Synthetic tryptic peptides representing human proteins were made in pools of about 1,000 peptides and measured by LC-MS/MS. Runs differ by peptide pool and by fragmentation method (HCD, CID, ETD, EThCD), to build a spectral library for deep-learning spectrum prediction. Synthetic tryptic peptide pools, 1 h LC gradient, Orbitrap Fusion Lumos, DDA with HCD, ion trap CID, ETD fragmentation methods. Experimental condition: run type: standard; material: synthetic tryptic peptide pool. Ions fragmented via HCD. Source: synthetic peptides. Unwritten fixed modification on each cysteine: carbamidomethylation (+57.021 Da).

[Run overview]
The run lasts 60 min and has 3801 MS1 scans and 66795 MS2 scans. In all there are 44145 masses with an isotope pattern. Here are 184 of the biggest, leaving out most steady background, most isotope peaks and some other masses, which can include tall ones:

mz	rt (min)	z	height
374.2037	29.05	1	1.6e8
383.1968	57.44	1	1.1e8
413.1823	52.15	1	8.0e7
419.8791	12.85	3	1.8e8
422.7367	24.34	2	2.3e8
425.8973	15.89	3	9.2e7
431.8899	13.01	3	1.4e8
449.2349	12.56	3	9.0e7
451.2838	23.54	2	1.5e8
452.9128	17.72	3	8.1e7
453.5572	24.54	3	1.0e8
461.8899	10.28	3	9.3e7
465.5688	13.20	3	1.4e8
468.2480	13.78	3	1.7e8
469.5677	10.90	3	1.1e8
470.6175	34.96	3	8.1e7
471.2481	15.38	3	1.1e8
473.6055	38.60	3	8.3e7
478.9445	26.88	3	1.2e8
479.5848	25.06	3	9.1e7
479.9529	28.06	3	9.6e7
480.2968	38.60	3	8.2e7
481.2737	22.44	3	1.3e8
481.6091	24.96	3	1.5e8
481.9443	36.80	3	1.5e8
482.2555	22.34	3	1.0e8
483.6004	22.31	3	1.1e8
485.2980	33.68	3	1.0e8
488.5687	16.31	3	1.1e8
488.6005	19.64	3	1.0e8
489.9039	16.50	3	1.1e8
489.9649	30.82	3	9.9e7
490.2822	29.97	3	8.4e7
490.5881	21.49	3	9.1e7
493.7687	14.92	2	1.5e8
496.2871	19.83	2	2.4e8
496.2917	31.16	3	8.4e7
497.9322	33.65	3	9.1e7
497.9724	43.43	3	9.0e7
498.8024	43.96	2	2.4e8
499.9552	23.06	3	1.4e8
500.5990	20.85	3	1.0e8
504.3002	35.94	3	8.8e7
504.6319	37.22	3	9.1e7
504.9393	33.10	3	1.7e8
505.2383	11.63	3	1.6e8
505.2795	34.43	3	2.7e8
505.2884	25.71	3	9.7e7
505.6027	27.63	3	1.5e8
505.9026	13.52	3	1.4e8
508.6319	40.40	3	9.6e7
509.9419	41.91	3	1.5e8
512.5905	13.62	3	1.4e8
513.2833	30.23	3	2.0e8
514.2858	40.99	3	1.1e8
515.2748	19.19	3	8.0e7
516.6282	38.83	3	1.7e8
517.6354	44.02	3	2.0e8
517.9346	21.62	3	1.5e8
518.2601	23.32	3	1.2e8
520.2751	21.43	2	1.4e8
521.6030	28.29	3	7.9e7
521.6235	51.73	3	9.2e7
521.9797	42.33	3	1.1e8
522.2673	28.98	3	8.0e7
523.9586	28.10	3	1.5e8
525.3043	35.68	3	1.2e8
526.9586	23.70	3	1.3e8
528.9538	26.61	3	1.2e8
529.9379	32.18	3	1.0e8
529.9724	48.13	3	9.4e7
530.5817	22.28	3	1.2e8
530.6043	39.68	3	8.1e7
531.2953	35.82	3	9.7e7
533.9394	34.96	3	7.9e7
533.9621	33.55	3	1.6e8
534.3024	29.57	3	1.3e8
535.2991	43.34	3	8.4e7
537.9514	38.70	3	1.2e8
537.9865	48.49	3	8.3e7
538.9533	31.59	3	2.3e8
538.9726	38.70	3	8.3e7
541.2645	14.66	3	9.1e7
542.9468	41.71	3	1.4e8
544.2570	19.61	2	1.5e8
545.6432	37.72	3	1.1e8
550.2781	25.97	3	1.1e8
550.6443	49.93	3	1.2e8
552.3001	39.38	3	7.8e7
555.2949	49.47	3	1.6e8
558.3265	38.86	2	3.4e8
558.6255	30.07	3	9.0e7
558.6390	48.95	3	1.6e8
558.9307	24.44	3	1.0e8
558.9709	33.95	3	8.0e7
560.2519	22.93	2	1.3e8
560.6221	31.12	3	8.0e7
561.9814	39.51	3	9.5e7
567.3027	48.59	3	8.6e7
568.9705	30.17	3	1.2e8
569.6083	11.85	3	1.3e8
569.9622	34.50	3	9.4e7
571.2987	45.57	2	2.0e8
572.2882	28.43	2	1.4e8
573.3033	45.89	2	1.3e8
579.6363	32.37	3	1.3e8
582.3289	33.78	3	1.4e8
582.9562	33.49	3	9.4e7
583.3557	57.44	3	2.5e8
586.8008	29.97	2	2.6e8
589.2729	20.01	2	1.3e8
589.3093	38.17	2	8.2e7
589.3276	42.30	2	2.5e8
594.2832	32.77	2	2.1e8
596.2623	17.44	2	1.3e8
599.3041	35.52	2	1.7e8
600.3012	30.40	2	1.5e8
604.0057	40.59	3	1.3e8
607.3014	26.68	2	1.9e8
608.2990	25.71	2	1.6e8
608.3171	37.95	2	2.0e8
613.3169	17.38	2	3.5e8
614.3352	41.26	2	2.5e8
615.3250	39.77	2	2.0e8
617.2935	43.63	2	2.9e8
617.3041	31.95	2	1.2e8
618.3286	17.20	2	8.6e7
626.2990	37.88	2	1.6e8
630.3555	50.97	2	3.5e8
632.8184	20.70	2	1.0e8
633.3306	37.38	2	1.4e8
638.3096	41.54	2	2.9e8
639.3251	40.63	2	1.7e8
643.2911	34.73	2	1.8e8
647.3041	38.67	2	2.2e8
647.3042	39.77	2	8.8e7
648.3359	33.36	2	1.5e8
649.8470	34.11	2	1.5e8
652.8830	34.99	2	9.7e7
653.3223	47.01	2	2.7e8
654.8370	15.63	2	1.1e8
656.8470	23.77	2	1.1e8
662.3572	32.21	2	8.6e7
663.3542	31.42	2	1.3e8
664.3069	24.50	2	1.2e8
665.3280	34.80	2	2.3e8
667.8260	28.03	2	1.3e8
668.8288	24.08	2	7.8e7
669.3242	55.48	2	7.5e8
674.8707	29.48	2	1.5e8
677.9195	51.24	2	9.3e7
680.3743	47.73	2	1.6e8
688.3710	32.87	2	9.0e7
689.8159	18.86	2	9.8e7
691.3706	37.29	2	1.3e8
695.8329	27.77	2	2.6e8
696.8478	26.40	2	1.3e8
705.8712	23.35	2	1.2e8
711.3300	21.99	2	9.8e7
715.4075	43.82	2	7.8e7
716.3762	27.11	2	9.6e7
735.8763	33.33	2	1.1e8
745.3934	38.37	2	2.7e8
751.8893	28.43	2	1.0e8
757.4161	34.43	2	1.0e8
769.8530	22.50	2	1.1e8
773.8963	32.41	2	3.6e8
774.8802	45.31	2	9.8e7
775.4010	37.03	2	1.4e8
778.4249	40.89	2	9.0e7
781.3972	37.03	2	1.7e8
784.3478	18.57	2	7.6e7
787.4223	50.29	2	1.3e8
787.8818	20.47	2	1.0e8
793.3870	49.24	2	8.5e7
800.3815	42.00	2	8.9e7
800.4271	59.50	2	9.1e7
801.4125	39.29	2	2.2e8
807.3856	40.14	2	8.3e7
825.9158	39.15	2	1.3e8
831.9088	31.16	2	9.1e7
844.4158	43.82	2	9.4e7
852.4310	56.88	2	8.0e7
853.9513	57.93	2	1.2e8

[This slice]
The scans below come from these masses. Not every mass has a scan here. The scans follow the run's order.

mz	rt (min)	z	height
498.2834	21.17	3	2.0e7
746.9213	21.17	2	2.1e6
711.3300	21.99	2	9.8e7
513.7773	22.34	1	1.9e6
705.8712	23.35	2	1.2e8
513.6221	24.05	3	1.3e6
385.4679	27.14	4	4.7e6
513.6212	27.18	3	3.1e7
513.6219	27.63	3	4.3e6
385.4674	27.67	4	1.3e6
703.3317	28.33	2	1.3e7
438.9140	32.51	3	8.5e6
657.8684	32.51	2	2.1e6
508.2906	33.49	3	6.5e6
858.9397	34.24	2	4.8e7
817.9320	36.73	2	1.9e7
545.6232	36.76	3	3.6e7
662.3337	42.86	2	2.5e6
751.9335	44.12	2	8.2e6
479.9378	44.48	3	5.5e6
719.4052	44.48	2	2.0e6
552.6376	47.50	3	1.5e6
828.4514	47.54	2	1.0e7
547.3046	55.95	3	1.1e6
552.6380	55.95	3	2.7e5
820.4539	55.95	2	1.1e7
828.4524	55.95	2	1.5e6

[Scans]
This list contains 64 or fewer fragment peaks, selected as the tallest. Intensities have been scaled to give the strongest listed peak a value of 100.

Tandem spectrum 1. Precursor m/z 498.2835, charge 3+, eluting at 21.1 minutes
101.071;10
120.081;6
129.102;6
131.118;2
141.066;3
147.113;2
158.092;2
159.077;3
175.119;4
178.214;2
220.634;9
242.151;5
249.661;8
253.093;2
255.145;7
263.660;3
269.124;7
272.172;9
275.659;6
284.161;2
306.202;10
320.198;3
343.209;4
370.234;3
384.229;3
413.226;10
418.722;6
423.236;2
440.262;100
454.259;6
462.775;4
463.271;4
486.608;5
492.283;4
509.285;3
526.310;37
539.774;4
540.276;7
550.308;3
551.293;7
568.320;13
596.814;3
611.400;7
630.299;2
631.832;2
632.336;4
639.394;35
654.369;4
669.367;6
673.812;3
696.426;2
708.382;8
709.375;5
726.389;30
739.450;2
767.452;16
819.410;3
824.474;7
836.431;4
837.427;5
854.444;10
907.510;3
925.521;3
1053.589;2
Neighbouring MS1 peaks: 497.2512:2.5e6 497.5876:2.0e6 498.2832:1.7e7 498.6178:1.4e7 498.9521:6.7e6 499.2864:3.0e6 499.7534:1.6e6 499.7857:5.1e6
Identified fragments: 440.262 is y4, 526.310 is b5, 639.394 is b6, 726.389 is y7, 767.452 is b7, 568.320 is y5, 854.444 is y8, 101.071 is Q immonium, 413.226 is b4, 272.172 is y2, 220.634 is y4++, 708.382 is y7-H2O, 824.474 is b8, 551.293 is y5-NH3, 611.400 is a6, 255.145 is y2-NH3, 454.259 is b9-H2O++, 418.722 is y8-H2O++, 669.367 is y6, 837.427 is y8-NH3, 709.375 is y7-H2O isotope, 242.151 is internal-LQ, 343.209 is y3, 836.431 is y8-H2O, 175.119 is y1, 492.283 is p-H2O+++, 159.077 is internal-GT, 907.510 is b9-H2O, 263.660 is b5++, 925.521 is b9, 320.198 is b6++, 141.066 is internal-GT-H2O, 384.229 is b7++, 509.285 is b5-NH3, 1053.589 is b10, 158.092 is y1-NH3, 423.236 is y4-NH3, 739.450 is a7
Interpretation: GRQALLQGTQPAPR (confident)

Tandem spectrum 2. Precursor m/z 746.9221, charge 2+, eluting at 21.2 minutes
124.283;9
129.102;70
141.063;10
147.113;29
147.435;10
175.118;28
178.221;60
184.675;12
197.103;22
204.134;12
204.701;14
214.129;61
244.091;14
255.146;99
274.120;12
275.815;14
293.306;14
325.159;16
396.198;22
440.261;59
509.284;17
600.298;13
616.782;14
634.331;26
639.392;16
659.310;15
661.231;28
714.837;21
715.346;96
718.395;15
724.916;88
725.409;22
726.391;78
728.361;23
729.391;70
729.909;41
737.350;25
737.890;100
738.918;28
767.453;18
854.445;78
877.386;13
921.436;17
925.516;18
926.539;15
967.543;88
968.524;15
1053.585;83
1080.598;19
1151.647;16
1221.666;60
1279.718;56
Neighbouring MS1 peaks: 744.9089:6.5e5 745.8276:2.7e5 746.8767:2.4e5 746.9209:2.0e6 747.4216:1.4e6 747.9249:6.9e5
Same neutral mass as scan 1, at another charge and at about the same time. Recurring here: that scan's b6, b7, b9, b10, y1, y4, y7 and y8.
Identified fragments: 255.146 is y2-NH3, 967.543 is y9, 1053.585 is b10, 854.445 is y8, 726.391 is y7, 214.129 is b2, 1221.666 is b12, 440.261 is y4, 1279.718 is y12, 175.118 is y1, 197.103 is b2-NH3, 396.198 is b4-NH3, 1080.598 is y10, 925.516 is b9, 767.453 is b7, 509.284 is b5-NH3, 1151.647 is y11, 639.392 is b6, 325.159 is b3-NH3, 718.395 is y13++
Interpretation: GRQALLQGTQPAPR (confident)

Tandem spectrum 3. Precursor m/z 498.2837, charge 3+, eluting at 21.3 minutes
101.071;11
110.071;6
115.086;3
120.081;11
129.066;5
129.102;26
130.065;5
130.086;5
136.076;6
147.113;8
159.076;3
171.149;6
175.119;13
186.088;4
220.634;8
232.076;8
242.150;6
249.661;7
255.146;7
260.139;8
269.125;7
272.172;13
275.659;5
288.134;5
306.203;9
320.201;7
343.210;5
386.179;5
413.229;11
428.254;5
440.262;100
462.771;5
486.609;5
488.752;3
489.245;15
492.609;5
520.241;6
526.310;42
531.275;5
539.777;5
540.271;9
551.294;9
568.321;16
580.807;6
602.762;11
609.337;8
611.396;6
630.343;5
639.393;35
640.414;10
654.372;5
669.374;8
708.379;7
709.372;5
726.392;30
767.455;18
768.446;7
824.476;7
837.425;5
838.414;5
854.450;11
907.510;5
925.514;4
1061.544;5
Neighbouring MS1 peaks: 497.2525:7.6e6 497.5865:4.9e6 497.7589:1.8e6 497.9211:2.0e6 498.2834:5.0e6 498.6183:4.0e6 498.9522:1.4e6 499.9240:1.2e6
The same neutral mass as scan 2, at another charge and at about the same time. Recurring here: that scan's b6, b7, b9, y1, y4, y7 and y8.
Identified fragments: 440.262 is y4, 526.310 is b5, 639.393 is b6, 726.392 is y7, 767.455 is b7, 568.321 is y5, 175.119 is y1, 272.172 is y2, 413.229 is b4, 101.071 is Q immonium, 854.450 is y8, 551.294 is y5-NH3, 669.374 is y6, 220.634 is y4++, 824.476 is b8, 768.446 is b7 isotope, 320.201 is b6++, 708.379 is y7-H2O, 255.146 is y2-NH3, 611.396 is a6, 242.150 is internal-LQ, 492.609 is p-NH3+++, 709.372 is y7-H2O isotope, 907.510 is b9-H2O, 837.425 is y8-NH3, 343.210 is y3, 925.514 is b9, 186.088 is internal-QG, 159.076 is internal-GT
Interpretation: GRQALLQGTQPAPR (confident)

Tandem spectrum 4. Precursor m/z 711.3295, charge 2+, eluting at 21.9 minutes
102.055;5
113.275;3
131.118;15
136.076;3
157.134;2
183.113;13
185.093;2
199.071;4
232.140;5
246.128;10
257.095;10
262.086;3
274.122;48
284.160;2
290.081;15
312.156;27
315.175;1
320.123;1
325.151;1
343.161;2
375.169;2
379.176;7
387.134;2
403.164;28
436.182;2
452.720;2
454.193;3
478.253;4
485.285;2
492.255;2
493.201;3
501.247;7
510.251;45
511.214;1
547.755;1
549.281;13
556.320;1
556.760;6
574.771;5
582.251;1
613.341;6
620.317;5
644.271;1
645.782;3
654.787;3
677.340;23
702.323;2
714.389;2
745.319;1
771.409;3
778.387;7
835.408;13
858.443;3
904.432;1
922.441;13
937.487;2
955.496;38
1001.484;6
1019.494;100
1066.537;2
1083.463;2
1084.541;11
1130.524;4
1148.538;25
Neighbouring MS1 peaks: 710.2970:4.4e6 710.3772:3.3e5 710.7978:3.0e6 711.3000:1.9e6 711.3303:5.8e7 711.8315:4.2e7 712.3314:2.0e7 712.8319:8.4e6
Identified fragments: 1019.494 is y11, 274.122 is b2, 510.251 is y11++, 955.496 is y11-CH4SO, 403.164 is b3, 1148.538 is y12, 677.340 is y7, 290.081 is internal-CE, 922.441 is y10, 549.281 is y5, 835.408 is y9, 1084.541 is y12-CH4SO, 246.128 is a2, 778.387 is y8, 379.176 is y3, 501.247 is y11-H2O++, 1001.484 is y11-H2O, 613.341 is y7-CH4SO, 232.140 is y2, 620.317 is y6, 102.055 is E immonium, 574.771 is y12++, 478.253 is y11-CH4SO++, 1130.524 is y12-H2O, 771.409 is y9-CH4SO, 858.443 is y10-CH4SO, 654.787 is y13++, 262.086 is internal-CE-CO, 645.782 is y13-H2O++, 375.169 is a3, 492.255 is y4, 485.285 is y5-CH4SO, 714.389 is y8-CH4SO, 185.093 is internal-PS, 702.323 is p-H2O++, 343.161 is internal-PSGT, 452.720 is y10-H2O++, 387.134 is internal-CEP, 644.271 is b6, 315.175 is y3-CH4SO, 745.319 is b7, 904.432 is y10-H2O, 556.320 is y6-CH4SO
Interpretation: LCEPSGTGAGIM(ox)GR (confident)

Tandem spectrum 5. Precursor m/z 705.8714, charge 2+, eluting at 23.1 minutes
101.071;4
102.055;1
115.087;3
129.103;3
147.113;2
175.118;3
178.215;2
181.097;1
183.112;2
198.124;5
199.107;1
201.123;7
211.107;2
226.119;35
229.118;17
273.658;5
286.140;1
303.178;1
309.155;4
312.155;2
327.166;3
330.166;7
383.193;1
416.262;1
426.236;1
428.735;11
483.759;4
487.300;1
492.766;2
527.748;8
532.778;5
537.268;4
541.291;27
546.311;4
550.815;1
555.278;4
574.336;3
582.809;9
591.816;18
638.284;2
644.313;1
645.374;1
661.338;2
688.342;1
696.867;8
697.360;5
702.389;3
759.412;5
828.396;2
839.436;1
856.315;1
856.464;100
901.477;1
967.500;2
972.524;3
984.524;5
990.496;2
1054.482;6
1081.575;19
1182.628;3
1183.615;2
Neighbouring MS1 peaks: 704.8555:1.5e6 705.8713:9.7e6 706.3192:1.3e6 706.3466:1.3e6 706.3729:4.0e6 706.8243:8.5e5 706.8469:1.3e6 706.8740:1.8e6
Identified fragments: 856.464 is y9, 226.119 is internal-PQ, 541.291 is y11++, 1081.575 is y11, 591.816 is y12++, 229.118 is b2, 428.735 is y9++, 582.809 is y12-H2O++, 696.867 is p-H2O++, 330.166 is b3, 201.123 is a2, 198.124 is internal-PQ-CO, 759.412 is y8, 697.360 is p-NH3++, 984.524 is y10, 532.778 is y11-NH3++, 537.268 is b5-H2O, 483.759 is y10-H2O++, 555.278 is b5, 309.155 is internal-TPQ-H2O, 101.071 is Q immonium, 1182.628 is y12, 574.336 is y5, 175.118 is y1, 327.166 is internal-TPQ, 702.389 is y7, 967.500 is y10-NH3, 211.107 is b2-H2O, 492.766 is y10++, 312.155 is b3-H2O, 1183.615 is y12 isotope, 487.300 is y4, 303.178 is y2, 199.107 is internal-TP, 416.262 is y3, 102.055 is E immonium, 181.097 is internal-TP-H2O, 839.436 is y9-NH3, 645.374 is y6
Interpretation: VETPQPGGASALQR (confident)

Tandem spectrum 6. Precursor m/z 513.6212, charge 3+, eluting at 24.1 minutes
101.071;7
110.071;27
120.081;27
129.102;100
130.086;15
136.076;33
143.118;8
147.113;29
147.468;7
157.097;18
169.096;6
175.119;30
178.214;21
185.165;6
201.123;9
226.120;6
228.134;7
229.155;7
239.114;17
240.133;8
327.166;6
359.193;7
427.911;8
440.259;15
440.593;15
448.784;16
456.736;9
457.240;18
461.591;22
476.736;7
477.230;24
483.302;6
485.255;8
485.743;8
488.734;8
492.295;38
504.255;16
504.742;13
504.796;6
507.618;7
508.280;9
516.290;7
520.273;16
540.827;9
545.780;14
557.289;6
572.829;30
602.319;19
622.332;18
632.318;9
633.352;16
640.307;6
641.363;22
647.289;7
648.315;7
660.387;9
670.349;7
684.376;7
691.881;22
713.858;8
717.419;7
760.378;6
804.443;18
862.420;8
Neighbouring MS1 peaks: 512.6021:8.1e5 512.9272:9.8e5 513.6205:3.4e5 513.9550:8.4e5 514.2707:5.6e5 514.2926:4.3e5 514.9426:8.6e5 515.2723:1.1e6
Identified fragments: 129.102 is a2, 492.295 is p-CH4SO+++, 175.119 is y1, 572.829 is y10++, 110.071 is H immonium, 461.591 is y12+++, 641.363 is y11++, 691.881 is y12++, 157.097 is b2, 804.443 is y7, 622.332 is b6, 540.827 is y10-CH4SO++, 660.387 is y5, 427.911 is y11+++, 240.133 is b3-H2O, 516.290 is y9++, 507.618 is p-H2O+++, 717.419 is y6, 483.302 is y4-CH4SO
Interpretation: GVTHLNISGLKM(ox)PR (confident)

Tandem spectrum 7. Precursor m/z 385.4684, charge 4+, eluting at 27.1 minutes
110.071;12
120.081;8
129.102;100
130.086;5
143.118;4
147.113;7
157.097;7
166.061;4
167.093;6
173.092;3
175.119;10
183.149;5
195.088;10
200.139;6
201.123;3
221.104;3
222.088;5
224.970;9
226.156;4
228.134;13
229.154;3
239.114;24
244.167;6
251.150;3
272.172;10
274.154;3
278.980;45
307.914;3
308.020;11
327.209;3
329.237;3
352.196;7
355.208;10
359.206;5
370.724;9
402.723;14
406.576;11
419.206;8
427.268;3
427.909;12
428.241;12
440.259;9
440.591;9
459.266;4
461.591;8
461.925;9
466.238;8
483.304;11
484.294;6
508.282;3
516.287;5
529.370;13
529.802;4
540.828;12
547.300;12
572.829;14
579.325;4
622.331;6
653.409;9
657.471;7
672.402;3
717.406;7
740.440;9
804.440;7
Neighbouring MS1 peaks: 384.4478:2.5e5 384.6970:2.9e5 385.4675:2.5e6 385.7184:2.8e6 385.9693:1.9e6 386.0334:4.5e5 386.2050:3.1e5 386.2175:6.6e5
Same neutral mass as scan 6, at another charge, but 3 min later. The peaks in common include that scan's b6, y1, y6, y7, y9++, y10++, y11+++ and y12+++.
Identified fragments: 129.102 is a2, 239.114 is internal-TH, 402.723 is y7++, 572.829 is y10++, 228.134 is internal-LN, 110.071 is H immonium, 428.241 is y11+++ isotope, 547.300 is y4, 540.828 is y10-CH4SO++, 427.909 is y11+++, 483.304 is y4-CH4SO, 355.208 is y3-CH4SO, 272.172 is y2, 175.119 is y1, 370.724 is y7-CH4SO++, 740.440 is y7-CH4SO, 461.925 is y12+++ isotope, 653.409 is y6-CH4SO, 461.591 is y12+++, 419.206 is y3, 466.238 is internal-THLN, 717.406 is y6, 157.097 is b2, 804.440 is y7, 352.196 is internal-THL, 484.294 is y9-CH4SO++, 200.139 is internal-LN-CO, 622.331 is b6, 516.287 is y9++, 359.206 is y6++, 459.266 is y8++, 508.282 is b5, 201.123 is internal-VT, 327.209 is y6-CH4SO++, 221.104 is internal-TH-H2O, 274.154 is y4++, 251.150 is internal-HL, 427.268 is y8-CH4SO++
Interpretation: GVTHLNISGLKM(ox)PR (confident)

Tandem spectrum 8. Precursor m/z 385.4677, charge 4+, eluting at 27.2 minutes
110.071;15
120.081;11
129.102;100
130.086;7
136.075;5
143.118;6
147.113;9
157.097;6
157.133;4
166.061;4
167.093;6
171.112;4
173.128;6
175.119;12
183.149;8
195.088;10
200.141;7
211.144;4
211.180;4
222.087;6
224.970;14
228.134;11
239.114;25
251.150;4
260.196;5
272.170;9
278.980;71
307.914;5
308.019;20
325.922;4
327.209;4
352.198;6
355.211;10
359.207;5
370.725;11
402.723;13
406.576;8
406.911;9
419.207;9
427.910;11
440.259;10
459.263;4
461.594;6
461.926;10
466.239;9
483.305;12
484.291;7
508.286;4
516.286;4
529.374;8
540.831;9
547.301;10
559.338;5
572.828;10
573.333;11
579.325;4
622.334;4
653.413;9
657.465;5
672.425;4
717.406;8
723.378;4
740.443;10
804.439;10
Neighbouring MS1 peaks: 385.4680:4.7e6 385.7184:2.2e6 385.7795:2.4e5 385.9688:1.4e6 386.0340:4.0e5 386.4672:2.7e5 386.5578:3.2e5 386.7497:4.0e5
Same neutral mass as scan 6, in a different charge state, but 3 min later. The peaks in common include scan 6's b6, y1, y6, y7, y9++, y10++, y11+++ and y12+++.
Identified fragments: 129.102 is a2, 110.071 is H immonium, 402.723 is y7++, 175.119 is y1, 483.305 is y4-CH4SO, 427.910 is y11+++, 573.333 is y10++ isotope, 370.725 is y7-CH4SO++, 355.211 is y3-CH4SO, 547.301 is y4, 740.443 is y7-CH4SO, 804.439 is y7, 572.828 is y10++, 461.926 is y12+++ isotope, 272.170 is y2, 419.207 is y3, 466.239 is internal-THLN, 540.831 is y10-CH4SO++, 653.413 is y6-CH4SO, 717.406 is y6, 484.291 is y9-CH4SO++, 157.097 is b2, 461.594 is y12+++, 352.198 is internal-THL, 359.207 is y6++, 459.263 is y8++, 622.334 is b6, 327.209 is y6-CH4SO++, 516.286 is y9++, 508.286 is b5
Interpretation: GVTHLNISGLKM(ox)PR (confident)

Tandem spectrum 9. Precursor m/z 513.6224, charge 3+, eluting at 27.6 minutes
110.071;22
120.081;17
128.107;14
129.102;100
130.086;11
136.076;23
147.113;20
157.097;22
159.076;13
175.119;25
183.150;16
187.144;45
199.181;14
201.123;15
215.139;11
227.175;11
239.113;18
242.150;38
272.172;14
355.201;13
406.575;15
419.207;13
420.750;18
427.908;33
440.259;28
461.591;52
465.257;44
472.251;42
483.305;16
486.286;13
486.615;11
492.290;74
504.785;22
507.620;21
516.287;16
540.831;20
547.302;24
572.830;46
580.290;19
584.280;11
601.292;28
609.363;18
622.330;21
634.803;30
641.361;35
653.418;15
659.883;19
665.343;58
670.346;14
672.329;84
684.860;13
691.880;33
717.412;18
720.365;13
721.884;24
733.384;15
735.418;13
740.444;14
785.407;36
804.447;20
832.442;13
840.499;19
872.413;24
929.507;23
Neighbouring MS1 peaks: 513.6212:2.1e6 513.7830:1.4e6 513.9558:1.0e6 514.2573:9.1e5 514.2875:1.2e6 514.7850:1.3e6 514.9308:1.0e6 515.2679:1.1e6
Same neutral mass as scan 7, at another charge and at about the same time. Recurring here: scan 7's y3, y4, y6, y7, y9++, y10++, y11+++ and y12+++.
Identified fragments: 129.102 is a2, 492.290 is p-CH4SO+++, 461.591 is y12+++, 572.830 is y10++, 641.361 is y11++, 691.880 is y12++, 427.908 is y11+++, 175.119 is y1, 547.302 is y4, 157.097 is b2, 110.071 is H immonium, 507.620 is p-H2O+++, 622.330 is b6, 804.447 is y7, 540.831 is y10-CH4SO++, 659.883 is y12-CH4SO++, 717.412 is y6, 609.363 is y11-CH4SO++, 483.305 is y4-CH4SO, 516.287 is y9++, 653.418 is y6-CH4SO, 272.172 is y2, 740.444 is y7-CH4SO, 735.418 is b7, 419.207 is y3
Interpretation: GVTHLNISGLKM(ox)PR (confident)

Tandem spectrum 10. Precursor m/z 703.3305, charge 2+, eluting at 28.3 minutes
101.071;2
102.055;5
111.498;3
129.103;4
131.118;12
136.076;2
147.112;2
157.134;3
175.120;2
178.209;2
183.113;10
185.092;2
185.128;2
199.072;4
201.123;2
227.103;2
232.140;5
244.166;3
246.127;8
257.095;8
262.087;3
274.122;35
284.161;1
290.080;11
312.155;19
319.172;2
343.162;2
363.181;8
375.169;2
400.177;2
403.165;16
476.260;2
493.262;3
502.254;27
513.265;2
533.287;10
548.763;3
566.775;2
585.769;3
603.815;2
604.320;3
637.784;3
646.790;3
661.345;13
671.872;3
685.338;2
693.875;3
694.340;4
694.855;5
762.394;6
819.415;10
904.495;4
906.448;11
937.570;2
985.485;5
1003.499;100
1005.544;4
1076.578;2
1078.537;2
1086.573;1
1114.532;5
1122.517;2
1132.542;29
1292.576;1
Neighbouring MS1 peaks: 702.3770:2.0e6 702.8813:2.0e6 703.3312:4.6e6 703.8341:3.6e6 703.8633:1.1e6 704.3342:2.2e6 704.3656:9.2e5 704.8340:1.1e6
Against scan 4, this peptide measures about 16.00 Da lighter. The peaks in common include that scan's b2, b3 and y2. Moved by the same mass: that scan's y3 to 363.181, y4 to 476.260, y5 to 533.287, y6 to 604.320, y7 to 661.345.
Identified fragments: 1003.499 is y11, 274.122 is b2, 1132.542 is y12, 502.254 is y11++, 403.165 is b3, 661.345 is y7, 906.448 is y10, 290.080 is internal-CE, 819.415 is y9, 533.287 is y5, 246.127 is a2, 363.181 is y3, 762.394 is y8, 232.140 is y2, 1114.532 is y12-H2O, 102.055 is E immonium, 985.485 is y11-H2O, 604.320 is y6, 646.790 is y13++, 637.784 is y13-H2O++, 262.087 is internal-CE-CO, 175.120 is y1, 400.177 is internal-PSGTG, 375.169 is a3, 566.775 is y12++, 185.092 is internal-PS, 227.103 is internal-EP, 476.260 is y4, 343.162 is internal-PSGT, 1292.576 is y13
Interpretation: LCEPSGTGAGIMGR (confident)

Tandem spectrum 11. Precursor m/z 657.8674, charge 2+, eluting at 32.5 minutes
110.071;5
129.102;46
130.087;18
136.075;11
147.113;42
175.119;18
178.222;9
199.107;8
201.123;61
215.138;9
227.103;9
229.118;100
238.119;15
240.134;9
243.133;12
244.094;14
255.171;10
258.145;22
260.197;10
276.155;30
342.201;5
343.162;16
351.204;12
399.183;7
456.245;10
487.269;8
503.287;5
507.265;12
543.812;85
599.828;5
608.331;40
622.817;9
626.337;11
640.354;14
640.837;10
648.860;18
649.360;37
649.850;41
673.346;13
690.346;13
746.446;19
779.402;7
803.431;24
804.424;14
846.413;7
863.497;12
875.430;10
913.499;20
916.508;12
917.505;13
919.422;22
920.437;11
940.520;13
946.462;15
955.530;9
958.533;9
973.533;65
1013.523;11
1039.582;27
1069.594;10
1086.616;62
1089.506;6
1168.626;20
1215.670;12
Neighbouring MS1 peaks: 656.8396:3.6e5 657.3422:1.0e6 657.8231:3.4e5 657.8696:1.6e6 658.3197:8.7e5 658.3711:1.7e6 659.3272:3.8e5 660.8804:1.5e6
Identified fragments: 229.118 is b2, 543.812 is y9++, 973.533 is y8, 1086.616 is y9, 201.123 is a2, 129.102 is y1-H2O, 147.113 is y1, 608.331 is y10++, 649.360 is p-NH3++, 276.155 is y2, 1039.582 is b9, 803.431 is y6, 258.145 is y2-H2O, 1168.626 is b10, 648.860 is p-H2O++, 130.087 is y1-NH3, 804.424 is y6 isotope, 690.346 is y5, 917.505 is y7 isotope, 916.508 is y7, 1215.670 is y10, 243.133 is internal-EL, 1069.594 is y9-NH3, 215.138 is internal-EL-CO, 955.530 is y8-H2O, 487.269 is y8++, 599.828 is y10-NH3++, 342.201 is b3
Interpretation: VELGLLREEEK (confident)

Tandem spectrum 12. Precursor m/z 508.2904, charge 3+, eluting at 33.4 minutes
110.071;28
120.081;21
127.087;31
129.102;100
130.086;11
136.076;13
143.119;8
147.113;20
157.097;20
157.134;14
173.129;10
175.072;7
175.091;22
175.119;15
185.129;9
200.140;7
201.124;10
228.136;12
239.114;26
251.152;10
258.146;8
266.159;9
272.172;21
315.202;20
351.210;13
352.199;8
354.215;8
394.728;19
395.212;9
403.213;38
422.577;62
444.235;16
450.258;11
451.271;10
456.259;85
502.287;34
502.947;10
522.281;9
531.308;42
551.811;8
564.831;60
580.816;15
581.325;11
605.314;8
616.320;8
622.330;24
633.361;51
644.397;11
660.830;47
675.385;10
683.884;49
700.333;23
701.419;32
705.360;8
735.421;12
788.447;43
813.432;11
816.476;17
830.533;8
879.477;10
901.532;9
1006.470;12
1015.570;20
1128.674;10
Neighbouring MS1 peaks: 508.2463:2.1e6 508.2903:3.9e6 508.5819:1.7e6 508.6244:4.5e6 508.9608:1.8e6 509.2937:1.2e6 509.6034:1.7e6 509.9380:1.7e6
Compared with scan 8, this peptide measures about 15.99 Da lighter. Shared peaks include that scan's b2, b6, y1 and y2. Moved by the same mass, divided by the ion's charge: scan 8's y3 to 403.213, y4 to 531.308, y6 to 701.419, y6++ to 351.210, y7 to 788.447.
Identified fragments: 129.102 is a2, 456.259 is y12+++, 422.577 is y11+++, 564.831 is y10++, 633.361 is y11++, 683.884 is y12++, 788.447 is y7, 531.308 is y4, 403.213 is y3, 502.287 is p-H2O+++, 701.419 is y6, 110.071 is H immonium, 239.114 is internal-TH, 622.330 is b6, 272.172 is y2, 157.097 is b2, 1015.570 is y9, 394.728 is y7++, 175.119 is y1, 351.210 is y6++, 735.421 is b7, 228.136 is internal-LN, 644.397 is y5, 201.124 is internal-VT, 879.477 is b9, 451.271 is y8++, 1128.674 is y10, 251.152 is internal-HL, 173.129 is internal-VT-CO, 675.385 is y12-NH3++, 266.159 is y4++, 395.212 is b4, 901.532 is y8, 352.199 is internal-THL, 258.146 is b3, 605.314 is b6-NH3, 551.811 is b11-H2O++, 200.140 is internal-LN-CO
Interpretation: GVTHLNISGLKMPR (confident)

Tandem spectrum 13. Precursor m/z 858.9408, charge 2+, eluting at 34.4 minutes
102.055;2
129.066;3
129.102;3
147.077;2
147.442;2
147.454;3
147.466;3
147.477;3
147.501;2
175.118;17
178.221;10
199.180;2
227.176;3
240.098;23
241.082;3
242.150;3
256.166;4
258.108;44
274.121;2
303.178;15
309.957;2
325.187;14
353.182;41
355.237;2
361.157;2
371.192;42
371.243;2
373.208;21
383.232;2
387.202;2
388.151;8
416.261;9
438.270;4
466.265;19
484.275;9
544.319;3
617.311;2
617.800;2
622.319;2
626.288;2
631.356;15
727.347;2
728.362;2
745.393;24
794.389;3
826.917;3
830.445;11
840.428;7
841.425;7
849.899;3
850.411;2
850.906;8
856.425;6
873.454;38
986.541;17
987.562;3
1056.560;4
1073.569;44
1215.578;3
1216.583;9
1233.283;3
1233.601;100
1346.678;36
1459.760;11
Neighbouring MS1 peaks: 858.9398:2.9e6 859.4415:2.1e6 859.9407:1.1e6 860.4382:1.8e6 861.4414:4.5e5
Identified fragments: 1233.601 is y10, 258.108 is b2, 1073.569 is y9, 371.192 is b3, 353.182 is b3-H2O, 873.454 is y7, 1346.678 is y11, 745.393 is y6, 240.098 is b2-H2O, 466.265 is b4-H2O, 986.541 is y8, 175.118 is y1, 631.356 is y5, 303.178 is y2, 1459.760 is y12, 416.261 is y3, 1216.583 is y10-NH3, 484.275 is b4, 856.425 is y7-NH3, 544.319 is y4, 242.150 is internal-QL, 241.082 is b2-NH3, 1215.578 is y10-H2O, 227.176 is internal-LI, 387.202 is internal-LIC, 274.121 is internal-IC, 361.157 is internal-ICS, 355.237 is internal-QLI, 199.180 is internal-LI-CO, 626.288 is b5-H2O, 617.311 is y10++, 728.362 is y6-NH3, 102.055 is a1
Interpretation: EQLICSLQNSQIQR (confident)

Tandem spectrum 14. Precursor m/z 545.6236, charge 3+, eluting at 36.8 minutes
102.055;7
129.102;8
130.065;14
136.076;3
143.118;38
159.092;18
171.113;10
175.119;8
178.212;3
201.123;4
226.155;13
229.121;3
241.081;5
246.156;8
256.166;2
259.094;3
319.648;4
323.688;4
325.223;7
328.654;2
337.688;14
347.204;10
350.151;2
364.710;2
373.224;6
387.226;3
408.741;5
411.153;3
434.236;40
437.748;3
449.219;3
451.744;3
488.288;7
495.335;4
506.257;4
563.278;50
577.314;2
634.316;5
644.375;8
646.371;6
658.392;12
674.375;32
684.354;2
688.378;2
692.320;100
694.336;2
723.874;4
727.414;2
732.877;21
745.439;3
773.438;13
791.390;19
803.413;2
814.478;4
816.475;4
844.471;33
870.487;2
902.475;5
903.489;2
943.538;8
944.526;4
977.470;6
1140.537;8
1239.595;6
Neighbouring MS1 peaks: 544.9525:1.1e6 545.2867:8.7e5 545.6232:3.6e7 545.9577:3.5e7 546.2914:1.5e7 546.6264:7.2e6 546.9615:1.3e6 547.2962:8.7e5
Identified fragments: 692.320 is y6, 563.278 is y5, 434.236 is y4, 143.118 is a2, 844.471 is b7, 674.375 is internal-PKVYW, 732.877 is y12++, 791.390 is y7, 159.092 is W immonium, 226.155 is internal-PK, 773.438 is internal-PKVYWV, 658.392 is b6, 171.113 is b2, 347.204 is y3, 246.156 is y2, 175.119 is y1, 1140.537 is y9, 943.538 is b8, 325.223 is internal-PKV, 488.288 is internal-PKVY, 102.055 is E immonium, 1239.595 is y10, 977.470 is y8, 241.081 is internal-EE-H2O, 816.475 is a7, 201.123 is internal-VE-CO, 944.526 is b8 isotope, 723.874 is y12-H2O++, 229.121 is internal-VE, 136.076 is Y immonium, 449.219 is internal-VYW, 259.094 is internal-EE, 577.314 is internal-KVYW, 684.354 is y11++, 350.151 is internal-YW
Interpretation: GLPKVYWVEESTAR (confident)

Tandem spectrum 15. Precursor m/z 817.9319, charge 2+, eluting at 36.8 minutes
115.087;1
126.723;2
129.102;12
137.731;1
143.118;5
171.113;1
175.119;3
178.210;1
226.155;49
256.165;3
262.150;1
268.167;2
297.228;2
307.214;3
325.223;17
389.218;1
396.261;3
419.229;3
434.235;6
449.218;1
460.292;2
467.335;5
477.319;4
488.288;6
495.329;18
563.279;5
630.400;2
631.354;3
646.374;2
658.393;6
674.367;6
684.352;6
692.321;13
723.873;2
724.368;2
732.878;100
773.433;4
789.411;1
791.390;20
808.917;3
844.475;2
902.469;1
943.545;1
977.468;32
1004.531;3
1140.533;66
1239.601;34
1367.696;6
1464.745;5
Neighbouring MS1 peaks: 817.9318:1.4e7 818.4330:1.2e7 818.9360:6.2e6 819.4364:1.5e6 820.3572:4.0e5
Same neutral mass as scan 14, at another charge and at about the same time. Recurring here: scan 14's y5, y6, y7, y8, y9, y10, y11++ and y12++.
Identified fragments: 732.878 is y12++, 1140.533 is y9, 226.155 is internal-PK, 1239.601 is y10, 977.468 is y8, 791.390 is y7, 495.329 is b5, 325.223 is internal-PKV, 692.321 is y6, 488.288 is internal-PKVY, 658.393 is b6, 1367.696 is y11, 684.352 is y11++, 674.367 is internal-PKVYW, 434.235 is y4, 143.118 is a2, 563.279 is y5, 1464.745 is y12, 467.335 is a5, 477.319 is b5-H2O, 773.433 is internal-PKVYWV, 175.119 is y1, 396.261 is b4, 844.475 is b7, 724.368 is y12-NH3++, 723.873 is y12-H2O++, 630.400 is a6, 268.167 is b3, 171.113 is b2, 943.545 is b8, 449.218 is internal-VYW
Interpretation: GLPKVYWVEESTAR (confident)

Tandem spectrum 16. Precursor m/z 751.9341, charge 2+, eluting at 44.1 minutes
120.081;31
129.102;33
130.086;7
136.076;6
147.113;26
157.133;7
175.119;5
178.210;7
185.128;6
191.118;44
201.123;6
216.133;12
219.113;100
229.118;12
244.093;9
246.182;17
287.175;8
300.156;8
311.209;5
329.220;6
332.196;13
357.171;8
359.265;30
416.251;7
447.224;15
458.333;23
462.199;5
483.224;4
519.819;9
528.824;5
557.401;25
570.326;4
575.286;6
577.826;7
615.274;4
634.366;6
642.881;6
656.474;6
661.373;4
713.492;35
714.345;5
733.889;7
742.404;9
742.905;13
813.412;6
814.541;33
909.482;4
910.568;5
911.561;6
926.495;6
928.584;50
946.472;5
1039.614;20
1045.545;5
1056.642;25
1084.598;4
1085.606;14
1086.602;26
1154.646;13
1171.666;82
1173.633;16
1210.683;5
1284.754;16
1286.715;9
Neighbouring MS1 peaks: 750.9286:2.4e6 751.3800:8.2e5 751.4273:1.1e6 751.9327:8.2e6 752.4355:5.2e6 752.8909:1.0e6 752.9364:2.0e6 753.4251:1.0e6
Identified fragments: 219.113 is b2, 1171.666 is y11, 928.584 is y9, 191.118 is a2, 713.492 is y7, 814.541 is y8, 129.102 is y1-H2O, 120.081 is F immonium, 359.265 is y3, 147.113 is y1, 1056.642 is y10, 557.401 is y5, 458.333 is y4, 1039.614 is y10-NH3, 246.182 is y2, 1284.754 is y12, 447.224 is b4, 1154.646 is y11-NH3, 332.196 is b3, 229.118 is internal-ID, 519.819 is y10-H2O++, 244.093 is internal-DQ, 357.171 is internal-IDQ, 300.156 is internal-AID, 130.086 is y1-NH3, 577.826 is y11-NH3++, 157.133 is internal-AI-CO, 634.366 is y12-NH3++, 575.286 is b5, 185.128 is internal-AI, 642.881 is y12++, 911.561 is y9-NH3, 656.474 is y6, 201.123 is internal-ID-CO, 528.824 is y10++, 910.568 is y9-H2O, 946.472 is b9
Interpretation: FAIDQNTGVVVLVK (confident)

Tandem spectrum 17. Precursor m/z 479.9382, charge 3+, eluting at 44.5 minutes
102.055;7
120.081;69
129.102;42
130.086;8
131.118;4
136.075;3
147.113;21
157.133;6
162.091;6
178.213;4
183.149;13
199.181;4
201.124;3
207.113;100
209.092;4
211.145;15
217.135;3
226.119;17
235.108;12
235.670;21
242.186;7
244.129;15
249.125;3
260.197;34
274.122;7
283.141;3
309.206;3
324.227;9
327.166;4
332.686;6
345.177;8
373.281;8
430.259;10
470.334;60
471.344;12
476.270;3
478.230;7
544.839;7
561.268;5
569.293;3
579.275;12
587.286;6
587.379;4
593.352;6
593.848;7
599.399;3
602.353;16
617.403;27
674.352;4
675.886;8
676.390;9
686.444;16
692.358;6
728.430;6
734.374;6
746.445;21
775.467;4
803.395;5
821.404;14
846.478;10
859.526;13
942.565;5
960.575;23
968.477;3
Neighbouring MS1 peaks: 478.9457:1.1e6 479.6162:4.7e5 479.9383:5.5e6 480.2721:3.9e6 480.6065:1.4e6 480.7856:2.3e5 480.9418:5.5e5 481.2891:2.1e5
Identified fragments: 207.113 is a2, 120.081 is F immonium, 470.334 is y4, 129.102 is y1-H2O, 260.197 is y2, 617.403 is y5, 960.575 is y8, 746.445 is y6, 147.113 is y1, 235.670 is y4++, 602.353 is y10++, 244.129 is internal-DK, 211.145 is internal-PI, 821.404 is b7, 859.526 is y7, 183.149 is internal-PI-CO, 235.108 is b2, 471.344 is y4 isotope, 579.275 is b5, 676.390 is y11++ isotope, 324.227 is internal-PIL, 675.886 is y11++, 373.281 is y3, 345.177 is internal-DKT, 130.086 is y1-NH3, 478.230 is b4, 102.055 is E immonium, 544.839 is y9++, 593.848 is y10-H2O++ isotope, 242.186 is y2-H2O, 692.358 is b6, 728.430 is y6-H2O, 593.352 is y10-H2O++, 561.268 is b5-H2O, 942.565 is y8-H2O, 803.395 is b7-H2O, 674.352 is b6-H2O, 327.166 is internal-DKT-H2O, 309.206 is y5++, 968.477 is b8
Interpretation: SFDKTIEFPILK (confident)

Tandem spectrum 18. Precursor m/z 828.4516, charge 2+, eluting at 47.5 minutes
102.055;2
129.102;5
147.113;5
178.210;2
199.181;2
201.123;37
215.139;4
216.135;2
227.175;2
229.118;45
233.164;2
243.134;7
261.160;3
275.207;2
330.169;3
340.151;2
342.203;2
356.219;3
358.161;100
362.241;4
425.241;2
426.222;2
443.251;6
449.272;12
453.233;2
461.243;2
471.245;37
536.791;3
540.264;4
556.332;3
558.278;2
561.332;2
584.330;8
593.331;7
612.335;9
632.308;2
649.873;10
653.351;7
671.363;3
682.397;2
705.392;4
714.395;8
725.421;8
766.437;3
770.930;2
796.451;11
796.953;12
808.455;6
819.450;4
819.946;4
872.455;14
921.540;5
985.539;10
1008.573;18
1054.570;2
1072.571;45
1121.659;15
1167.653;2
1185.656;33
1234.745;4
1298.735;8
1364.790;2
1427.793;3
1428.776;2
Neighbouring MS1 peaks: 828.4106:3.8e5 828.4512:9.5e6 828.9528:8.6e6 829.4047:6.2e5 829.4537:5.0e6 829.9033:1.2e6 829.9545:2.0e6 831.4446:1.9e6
Identified fragments: 358.161 is b3, 229.118 is b2, 1072.571 is y9, 471.245 is b4, 201.123 is a2, 1185.656 is y10, 1008.573 is y9-CH4SO, 1121.659 is y10-CH4SO, 872.455 is y7, 796.953 is p-CH4SO++ isotope, 449.272 is y4, 796.451 is p-CH4SO++, 649.873 is y11++, 985.539 is y8, 612.335 is y5, 714.395 is y12++, 584.330 is b5, 1298.735 is y11, 725.421 is y6, 243.134 is internal-LE, 653.351 is b6-H2O, 593.331 is y10++, 808.455 is y7-CH4SO, 443.251 is a4, 921.540 is y8-CH4SO, 147.113 is y1, 129.102 is y1-H2O, 362.241 is y3, 1234.745 is y11-CH4SO, 819.946 is p-H2O++ isotope, 215.139 is internal-LE-CO, 705.392 is y12-H2O++, 819.450 is p-H2O++, 671.363 is b6, 356.219 is internal-LEI, 1427.793 is y12, 536.791 is y9++, 330.169 is a3, 556.332 is a5, 766.437 is b7-H2O, 461.243 is internal-LSIM(ox), 340.151 is b3-H2O, 199.181 is internal-IL-CO, 275.207 is y2, 1428.776 is y12 isotope, 1054.570 is y9-H2O, 453.233 is b4-H2O, 682.397 is y12-CH4SO++, 102.055 is E immonium, 227.175 is internal-IL, 1167.653 is y10-H2O, 770.930 is y13++, 216.135 is internal-SK, 561.332 is y10-CH4SO++
Interpretation: DLEILSIM(ox)LYSSKK (confident)

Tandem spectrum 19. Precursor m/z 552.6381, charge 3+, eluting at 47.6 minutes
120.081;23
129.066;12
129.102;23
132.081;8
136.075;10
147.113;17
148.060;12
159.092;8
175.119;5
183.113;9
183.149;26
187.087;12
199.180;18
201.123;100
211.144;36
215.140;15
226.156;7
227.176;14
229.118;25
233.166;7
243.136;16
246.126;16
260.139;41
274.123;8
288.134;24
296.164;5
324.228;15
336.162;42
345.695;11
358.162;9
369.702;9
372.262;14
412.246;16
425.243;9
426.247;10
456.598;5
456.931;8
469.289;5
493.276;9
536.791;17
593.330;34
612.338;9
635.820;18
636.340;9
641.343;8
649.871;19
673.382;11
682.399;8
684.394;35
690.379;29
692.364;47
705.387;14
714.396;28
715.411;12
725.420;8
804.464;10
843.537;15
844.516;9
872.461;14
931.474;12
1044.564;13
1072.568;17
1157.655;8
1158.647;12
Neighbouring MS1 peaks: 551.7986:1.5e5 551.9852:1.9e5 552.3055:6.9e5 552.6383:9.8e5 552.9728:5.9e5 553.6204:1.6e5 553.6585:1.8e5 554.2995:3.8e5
Same neutral mass as scan 18, in a different charge state and at about the same time. The peaks in common include scan 18's y5, y6, y7, y9, y9++, y10++, y11++ and y12++.
Identified fragments: 201.123 is a2, 593.330 is y10++, 714.396 is y12++, 229.118 is b2, 129.102 is y1-H2O, 649.871 is y11++, 536.791 is y9++, 1072.568 is y9, 147.113 is y1, 872.461 is y7, 705.387 is y12-H2O++, 1044.564 is b9, 931.474 is b8, 136.075 is Y immonium, 358.162 is b3, 493.276 is y8++, 612.338 is y5, 682.399 is y12-CH4SO++, 725.420 is y6
Interpretation: DLEILSIM(ox)LYSSKK (confident)

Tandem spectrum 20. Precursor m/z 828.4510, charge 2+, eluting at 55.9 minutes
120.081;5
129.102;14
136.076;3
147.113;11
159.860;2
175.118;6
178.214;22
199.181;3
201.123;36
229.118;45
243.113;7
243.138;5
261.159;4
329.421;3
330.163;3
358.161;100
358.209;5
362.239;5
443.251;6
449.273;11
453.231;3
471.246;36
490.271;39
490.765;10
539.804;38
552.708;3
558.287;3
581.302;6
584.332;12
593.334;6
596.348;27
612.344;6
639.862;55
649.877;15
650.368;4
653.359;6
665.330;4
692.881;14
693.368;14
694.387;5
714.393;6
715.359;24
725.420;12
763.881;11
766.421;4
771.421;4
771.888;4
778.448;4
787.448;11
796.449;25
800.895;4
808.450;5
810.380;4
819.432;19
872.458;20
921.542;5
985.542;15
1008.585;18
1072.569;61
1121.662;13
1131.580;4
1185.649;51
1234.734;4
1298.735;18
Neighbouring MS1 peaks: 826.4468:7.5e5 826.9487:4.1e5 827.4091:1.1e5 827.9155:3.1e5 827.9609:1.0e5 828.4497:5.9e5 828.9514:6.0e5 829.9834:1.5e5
The same precursor as scan 18, but 8 min later. Shared peaks include that scan's y7, y8, y9, y10, y10++, y11, y11++ and y12++.
Identified fragments: 358.161 is b3, 1072.569 is y9, 1185.649 is y10, 229.118 is b2, 471.246 is b4, 201.123 is a2, 796.449 is p-CH4SO++, 872.458 is y7, 819.432 is p-H2O++, 1008.585 is y9-CH4SO, 1298.735 is y11, 649.877 is y11++, 985.542 is y8, 129.102 is y1-H2O, 1121.662 is y10-CH4SO, 725.420 is y6, 584.332 is b5, 147.113 is y1, 449.273 is y4, 612.344 is y5, 593.334 is y10++, 714.393 is y12++, 653.359 is b6-H2O, 443.251 is a4, 921.542 is y8-CH4SO, 808.450 is y7-CH4SO, 362.239 is y3, 243.138 is internal-LE, 650.368 is y11++ isotope, 1234.734 is y11-CH4SO, 453.231 is b4-H2O, 330.163 is a3, 136.076 is Y immonium
Interpretation: DLEILSIM(ox)LYSSKK (confident)

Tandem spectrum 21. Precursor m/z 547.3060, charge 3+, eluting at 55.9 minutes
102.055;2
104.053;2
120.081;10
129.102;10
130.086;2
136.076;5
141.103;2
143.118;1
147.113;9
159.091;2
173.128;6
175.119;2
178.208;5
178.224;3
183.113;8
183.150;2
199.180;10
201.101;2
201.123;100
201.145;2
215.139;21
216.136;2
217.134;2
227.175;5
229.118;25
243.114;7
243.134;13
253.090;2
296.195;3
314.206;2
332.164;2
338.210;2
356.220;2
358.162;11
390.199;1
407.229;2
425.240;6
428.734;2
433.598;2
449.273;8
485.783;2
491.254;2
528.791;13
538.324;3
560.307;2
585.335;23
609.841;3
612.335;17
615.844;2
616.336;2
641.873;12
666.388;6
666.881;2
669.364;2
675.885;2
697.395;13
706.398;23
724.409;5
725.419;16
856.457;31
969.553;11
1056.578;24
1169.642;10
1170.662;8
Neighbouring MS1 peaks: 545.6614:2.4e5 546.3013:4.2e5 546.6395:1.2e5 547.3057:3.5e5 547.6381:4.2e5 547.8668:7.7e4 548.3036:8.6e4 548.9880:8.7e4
Relative to scan 20, the neutral mass is about 15.99 Da lighter. Recurring here: that scan's b2, b3, y1, y4, y5 and y6. Shifted by that mass, divided by the ion's charge: that scan's y7 to 856.457, y8 to 969.553, y9 to 1056.578, y10++ to 585.335, y11++ to 641.873.
Identified fragments: 201.123 is a2, 856.457 is y7, 229.118 is b2, 1056.578 is y9, 585.335 is y10++, 706.398 is y12++, 215.139 is internal-LE-CO, 612.335 is y5, 725.419 is y6, 243.134 is internal-LE, 697.395 is y12-H2O++, 528.791 is y9++, 641.873 is y11++, 969.553 is y8, 358.162 is b3, 199.180 is internal-IL-CO, 129.102 is y1-H2O, 147.113 is y1, 449.273 is y4, 136.076 is Y immonium, 227.175 is internal-IL, 296.195 is internal-ILS-H2O, 356.220 is internal-LEI, 338.210 is internal-LEI-H2O, 332.164 is internal-SIM, 314.206 is internal-ILS, 104.053 is M immonium, 102.055 is E immonium, 428.734 is y7++, 216.136 is y4-H2O++, 130.086 is y1-NH3
Interpretation: DLEILSIMLYSSKK (confident)

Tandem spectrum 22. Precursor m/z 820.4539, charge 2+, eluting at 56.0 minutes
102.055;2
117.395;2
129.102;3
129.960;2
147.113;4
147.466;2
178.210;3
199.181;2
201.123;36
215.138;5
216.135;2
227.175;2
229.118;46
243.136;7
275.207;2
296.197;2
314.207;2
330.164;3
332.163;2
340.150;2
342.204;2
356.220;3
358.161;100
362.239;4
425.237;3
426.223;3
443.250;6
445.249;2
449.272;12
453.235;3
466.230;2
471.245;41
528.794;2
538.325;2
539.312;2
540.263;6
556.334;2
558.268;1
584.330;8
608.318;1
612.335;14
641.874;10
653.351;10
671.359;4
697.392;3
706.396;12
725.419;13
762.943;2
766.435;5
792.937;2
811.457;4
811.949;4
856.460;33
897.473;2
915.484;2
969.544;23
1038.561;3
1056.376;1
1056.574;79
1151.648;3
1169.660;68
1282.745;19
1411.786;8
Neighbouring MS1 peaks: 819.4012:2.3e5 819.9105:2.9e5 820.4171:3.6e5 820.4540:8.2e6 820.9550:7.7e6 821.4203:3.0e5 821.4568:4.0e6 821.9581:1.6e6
The same neutral mass as scan 21, in a different charge state and at about the same time. The peaks in common include that scan's y5, y6, y7, y8, y9, y9++, y11++ and y12++.
Identified fragments: 358.161 is b3, 1056.574 is y9, 1169.660 is y10, 229.118 is b2, 471.245 is b4, 201.123 is a2, 856.460 is y7, 969.544 is y8, 1282.745 is y11, 612.335 is y5, 725.419 is y6, 706.396 is y12++, 449.272 is y4, 653.351 is b6-H2O, 641.874 is y11++, 1411.786 is y12, 584.330 is b5, 243.136 is internal-LE, 443.250 is a4, 766.435 is b7-H2O, 215.138 is internal-LE-CO, 671.359 is b6, 362.239 is y3, 147.113 is y1, 697.392 is y12-H2O++, 129.102 is y1-H2O, 330.164 is a3, 1038.561 is y9-H2O, 453.235 is b4-H2O, 1151.648 is y10-H2O, 356.220 is internal-LEI, 445.249 is internal-LSIM, 556.334 is a5, 762.943 is y13++, 275.207 is y2, 897.473 is b8-H2O, 915.484 is b8, 227.175 is internal-IL, 199.181 is internal-IL-CO, 340.150 is b3-H2O, 216.135 is internal-SK, 528.794 is y9++, 332.163 is internal-SIM, 102.055 is E immonium, 296.197 is internal-ILS-H2O, 314.207 is internal-ILS, 466.230 is internal-YSSK
Interpretation: DLEILSIMLYSSKK (confident)

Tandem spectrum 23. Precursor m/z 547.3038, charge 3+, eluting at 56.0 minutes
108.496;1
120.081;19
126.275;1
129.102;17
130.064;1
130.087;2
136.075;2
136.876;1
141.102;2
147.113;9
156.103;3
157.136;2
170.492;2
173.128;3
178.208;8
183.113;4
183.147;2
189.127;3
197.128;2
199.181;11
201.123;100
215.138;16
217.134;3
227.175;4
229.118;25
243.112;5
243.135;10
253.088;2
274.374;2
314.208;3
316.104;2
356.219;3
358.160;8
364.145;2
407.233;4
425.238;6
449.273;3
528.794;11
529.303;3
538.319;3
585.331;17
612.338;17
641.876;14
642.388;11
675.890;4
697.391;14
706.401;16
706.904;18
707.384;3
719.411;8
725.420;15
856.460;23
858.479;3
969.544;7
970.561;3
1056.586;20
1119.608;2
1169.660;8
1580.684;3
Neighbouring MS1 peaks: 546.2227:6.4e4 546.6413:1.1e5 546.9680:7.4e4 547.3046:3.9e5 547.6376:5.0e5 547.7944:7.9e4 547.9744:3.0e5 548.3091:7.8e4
The same neutral mass as scan 22, in a different charge state and at about the same time. Recurring here: that scan's y6, y7, y8, y9, y9++, y10, y11++ and y12++.
Identified fragments: 201.123 is a2, 229.118 is b2, 856.460 is y7, 1056.586 is y9, 706.904 is y12++ isotope, 585.331 is y10++, 612.338 is y5, 129.102 is y1-H2O, 706.401 is y12++, 215.138 is internal-LE-CO, 725.420 is y6, 641.876 is y11++, 697.391 is y12-H2O++, 199.181 is internal-IL-CO, 528.794 is y9++, 642.388 is y11++ isotope, 243.135 is internal-LE, 147.113 is y1, 358.160 is b3, 1169.660 is y10, 969.544 is y8, 227.175 is internal-IL, 449.273 is y4, 529.303 is y9++ isotope, 970.561 is y8 isotope, 314.208 is internal-ILS, 356.219 is internal-LEI, 136.075 is Y immonium, 130.087 is y1-NH3
Interpretation: DLEILSIMLYSSKK (confident)

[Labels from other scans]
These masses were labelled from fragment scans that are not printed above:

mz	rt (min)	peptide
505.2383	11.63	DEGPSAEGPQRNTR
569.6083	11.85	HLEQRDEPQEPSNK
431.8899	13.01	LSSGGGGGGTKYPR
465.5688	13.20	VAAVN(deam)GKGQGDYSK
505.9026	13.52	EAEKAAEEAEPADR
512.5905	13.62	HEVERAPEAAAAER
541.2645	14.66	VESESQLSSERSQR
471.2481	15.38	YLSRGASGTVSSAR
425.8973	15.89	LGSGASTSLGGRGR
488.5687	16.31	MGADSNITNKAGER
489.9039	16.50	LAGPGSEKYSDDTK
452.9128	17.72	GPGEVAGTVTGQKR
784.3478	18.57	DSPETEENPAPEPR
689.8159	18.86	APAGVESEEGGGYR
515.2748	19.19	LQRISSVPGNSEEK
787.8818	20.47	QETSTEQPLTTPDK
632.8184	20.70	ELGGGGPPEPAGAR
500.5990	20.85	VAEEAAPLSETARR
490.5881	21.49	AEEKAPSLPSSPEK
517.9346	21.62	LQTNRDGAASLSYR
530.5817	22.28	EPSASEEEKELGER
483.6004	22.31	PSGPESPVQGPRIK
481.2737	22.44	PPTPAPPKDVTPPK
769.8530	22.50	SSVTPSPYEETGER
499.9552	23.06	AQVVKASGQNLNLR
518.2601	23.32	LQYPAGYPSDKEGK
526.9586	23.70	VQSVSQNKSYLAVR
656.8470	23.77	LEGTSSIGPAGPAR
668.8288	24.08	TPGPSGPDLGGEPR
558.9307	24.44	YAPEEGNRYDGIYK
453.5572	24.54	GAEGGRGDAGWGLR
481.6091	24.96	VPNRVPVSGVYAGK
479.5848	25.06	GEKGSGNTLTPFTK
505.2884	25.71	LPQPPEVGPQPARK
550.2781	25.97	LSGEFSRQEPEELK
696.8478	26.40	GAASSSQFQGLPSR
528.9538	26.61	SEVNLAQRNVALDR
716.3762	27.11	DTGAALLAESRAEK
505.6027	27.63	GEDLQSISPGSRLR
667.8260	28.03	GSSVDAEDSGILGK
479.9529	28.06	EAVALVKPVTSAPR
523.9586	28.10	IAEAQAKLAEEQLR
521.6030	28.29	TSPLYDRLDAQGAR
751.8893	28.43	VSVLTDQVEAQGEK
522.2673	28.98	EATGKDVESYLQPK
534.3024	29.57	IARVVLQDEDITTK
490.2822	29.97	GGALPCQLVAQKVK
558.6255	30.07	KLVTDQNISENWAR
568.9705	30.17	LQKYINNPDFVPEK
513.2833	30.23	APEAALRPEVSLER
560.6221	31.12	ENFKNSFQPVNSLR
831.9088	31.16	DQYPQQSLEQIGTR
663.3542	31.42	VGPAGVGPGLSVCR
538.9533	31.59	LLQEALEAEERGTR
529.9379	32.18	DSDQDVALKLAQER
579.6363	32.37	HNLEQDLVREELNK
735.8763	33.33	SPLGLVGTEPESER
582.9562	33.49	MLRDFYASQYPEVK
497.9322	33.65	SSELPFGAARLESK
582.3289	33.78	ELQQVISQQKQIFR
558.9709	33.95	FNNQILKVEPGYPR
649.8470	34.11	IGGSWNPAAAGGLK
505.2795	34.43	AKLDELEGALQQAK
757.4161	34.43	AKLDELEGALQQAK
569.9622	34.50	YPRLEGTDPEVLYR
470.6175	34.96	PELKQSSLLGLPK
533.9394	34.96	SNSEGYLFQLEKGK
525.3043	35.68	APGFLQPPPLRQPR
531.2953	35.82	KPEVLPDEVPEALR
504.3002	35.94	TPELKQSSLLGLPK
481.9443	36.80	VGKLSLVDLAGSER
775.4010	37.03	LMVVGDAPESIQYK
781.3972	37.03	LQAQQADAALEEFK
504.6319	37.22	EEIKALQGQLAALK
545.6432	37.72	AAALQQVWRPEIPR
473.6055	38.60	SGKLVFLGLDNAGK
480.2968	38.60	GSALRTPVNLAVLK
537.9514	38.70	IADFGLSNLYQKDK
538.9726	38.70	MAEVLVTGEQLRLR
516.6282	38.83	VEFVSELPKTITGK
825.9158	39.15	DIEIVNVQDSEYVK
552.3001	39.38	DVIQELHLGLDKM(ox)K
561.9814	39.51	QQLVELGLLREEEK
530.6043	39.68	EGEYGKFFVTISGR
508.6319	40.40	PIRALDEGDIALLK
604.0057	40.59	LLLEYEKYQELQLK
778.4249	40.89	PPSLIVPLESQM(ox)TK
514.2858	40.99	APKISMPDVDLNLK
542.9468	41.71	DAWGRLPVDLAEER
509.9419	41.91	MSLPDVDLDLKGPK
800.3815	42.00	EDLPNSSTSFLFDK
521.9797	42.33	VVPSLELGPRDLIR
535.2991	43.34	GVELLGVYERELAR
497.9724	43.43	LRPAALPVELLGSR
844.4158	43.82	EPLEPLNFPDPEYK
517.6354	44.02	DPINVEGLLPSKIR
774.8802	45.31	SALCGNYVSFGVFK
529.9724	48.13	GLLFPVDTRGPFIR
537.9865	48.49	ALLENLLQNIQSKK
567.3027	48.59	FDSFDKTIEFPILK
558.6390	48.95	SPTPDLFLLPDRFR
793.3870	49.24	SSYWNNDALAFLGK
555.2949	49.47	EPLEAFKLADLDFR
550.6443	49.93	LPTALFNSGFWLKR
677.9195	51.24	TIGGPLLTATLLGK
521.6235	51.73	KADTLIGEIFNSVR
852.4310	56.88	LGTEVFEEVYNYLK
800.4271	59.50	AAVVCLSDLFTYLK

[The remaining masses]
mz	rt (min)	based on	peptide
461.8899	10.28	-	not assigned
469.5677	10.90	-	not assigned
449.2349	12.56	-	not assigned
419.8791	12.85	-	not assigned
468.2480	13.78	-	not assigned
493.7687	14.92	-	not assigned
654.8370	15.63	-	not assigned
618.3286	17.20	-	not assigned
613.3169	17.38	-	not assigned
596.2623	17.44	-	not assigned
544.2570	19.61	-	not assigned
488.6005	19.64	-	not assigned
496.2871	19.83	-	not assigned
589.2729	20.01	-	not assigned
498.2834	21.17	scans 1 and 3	GRQALLQGTQPAPR
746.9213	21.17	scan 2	GRQALLQGTQPAPR
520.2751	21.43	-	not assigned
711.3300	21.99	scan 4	LCEPSGTGAGIM(ox)GR
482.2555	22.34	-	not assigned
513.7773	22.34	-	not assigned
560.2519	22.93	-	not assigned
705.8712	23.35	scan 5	VETPQPGGASALQR
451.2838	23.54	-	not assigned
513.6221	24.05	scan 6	GVTHLNISGLKM(ox)PR
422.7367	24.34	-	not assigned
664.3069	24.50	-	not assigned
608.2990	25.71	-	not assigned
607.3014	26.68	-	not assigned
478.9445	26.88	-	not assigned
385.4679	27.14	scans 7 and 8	GVTHLNISGLKM(ox)PR
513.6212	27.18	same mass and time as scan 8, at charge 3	GVTHLNISGLKM(ox)PR
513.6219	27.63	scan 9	GVTHLNISGLKM(ox)PR
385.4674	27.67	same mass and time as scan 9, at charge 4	GVTHLNISGLKM(ox)PR
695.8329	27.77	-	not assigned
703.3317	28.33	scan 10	LCEPSGTGAGIMGR
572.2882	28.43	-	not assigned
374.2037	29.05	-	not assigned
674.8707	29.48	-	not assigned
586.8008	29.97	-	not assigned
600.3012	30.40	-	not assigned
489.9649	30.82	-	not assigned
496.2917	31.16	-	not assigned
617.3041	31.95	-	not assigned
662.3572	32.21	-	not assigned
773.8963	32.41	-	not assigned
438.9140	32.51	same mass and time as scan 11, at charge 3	VELGLLREEEK
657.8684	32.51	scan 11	VELGLLREEEK
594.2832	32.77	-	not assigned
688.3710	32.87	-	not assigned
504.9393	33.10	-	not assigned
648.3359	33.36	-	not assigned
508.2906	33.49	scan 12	GVTHLNISGLKMPR
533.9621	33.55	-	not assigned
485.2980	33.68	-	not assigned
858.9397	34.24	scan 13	EQLICSLQNSQIQR
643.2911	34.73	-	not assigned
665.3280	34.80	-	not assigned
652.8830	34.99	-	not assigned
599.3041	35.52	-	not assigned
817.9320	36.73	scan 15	GLPKVYWVEESTAR
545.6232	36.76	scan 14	GLPKVYWVEESTAR
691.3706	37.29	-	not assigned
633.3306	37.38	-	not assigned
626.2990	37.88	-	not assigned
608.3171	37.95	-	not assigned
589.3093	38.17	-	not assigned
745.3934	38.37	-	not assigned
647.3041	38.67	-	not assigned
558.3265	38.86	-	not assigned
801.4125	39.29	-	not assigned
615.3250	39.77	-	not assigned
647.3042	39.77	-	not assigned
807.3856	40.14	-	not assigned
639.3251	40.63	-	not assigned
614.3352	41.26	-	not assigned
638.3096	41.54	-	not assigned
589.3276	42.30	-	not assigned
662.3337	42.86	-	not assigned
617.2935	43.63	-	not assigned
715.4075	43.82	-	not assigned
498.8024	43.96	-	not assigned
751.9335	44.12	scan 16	FAIDQNTGVVVLVK
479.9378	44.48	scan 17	SFDKTIEFPILK
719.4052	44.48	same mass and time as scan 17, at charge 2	SFDKTIEFPILK
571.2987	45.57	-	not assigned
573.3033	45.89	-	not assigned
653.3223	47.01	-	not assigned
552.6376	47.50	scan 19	DLEILSIM(ox)LYSSKK
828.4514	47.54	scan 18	DLEILSIM(ox)LYSSKK
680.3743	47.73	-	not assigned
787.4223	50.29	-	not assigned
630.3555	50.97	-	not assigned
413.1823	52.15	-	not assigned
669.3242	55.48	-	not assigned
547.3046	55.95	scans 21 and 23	DLEILSIMLYSSKK
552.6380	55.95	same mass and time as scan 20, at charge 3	DLEILSIM(ox)LYSSKK
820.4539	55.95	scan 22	DLEILSIMLYSSKK
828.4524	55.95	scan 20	DLEILSIM(ox)LYSSKK
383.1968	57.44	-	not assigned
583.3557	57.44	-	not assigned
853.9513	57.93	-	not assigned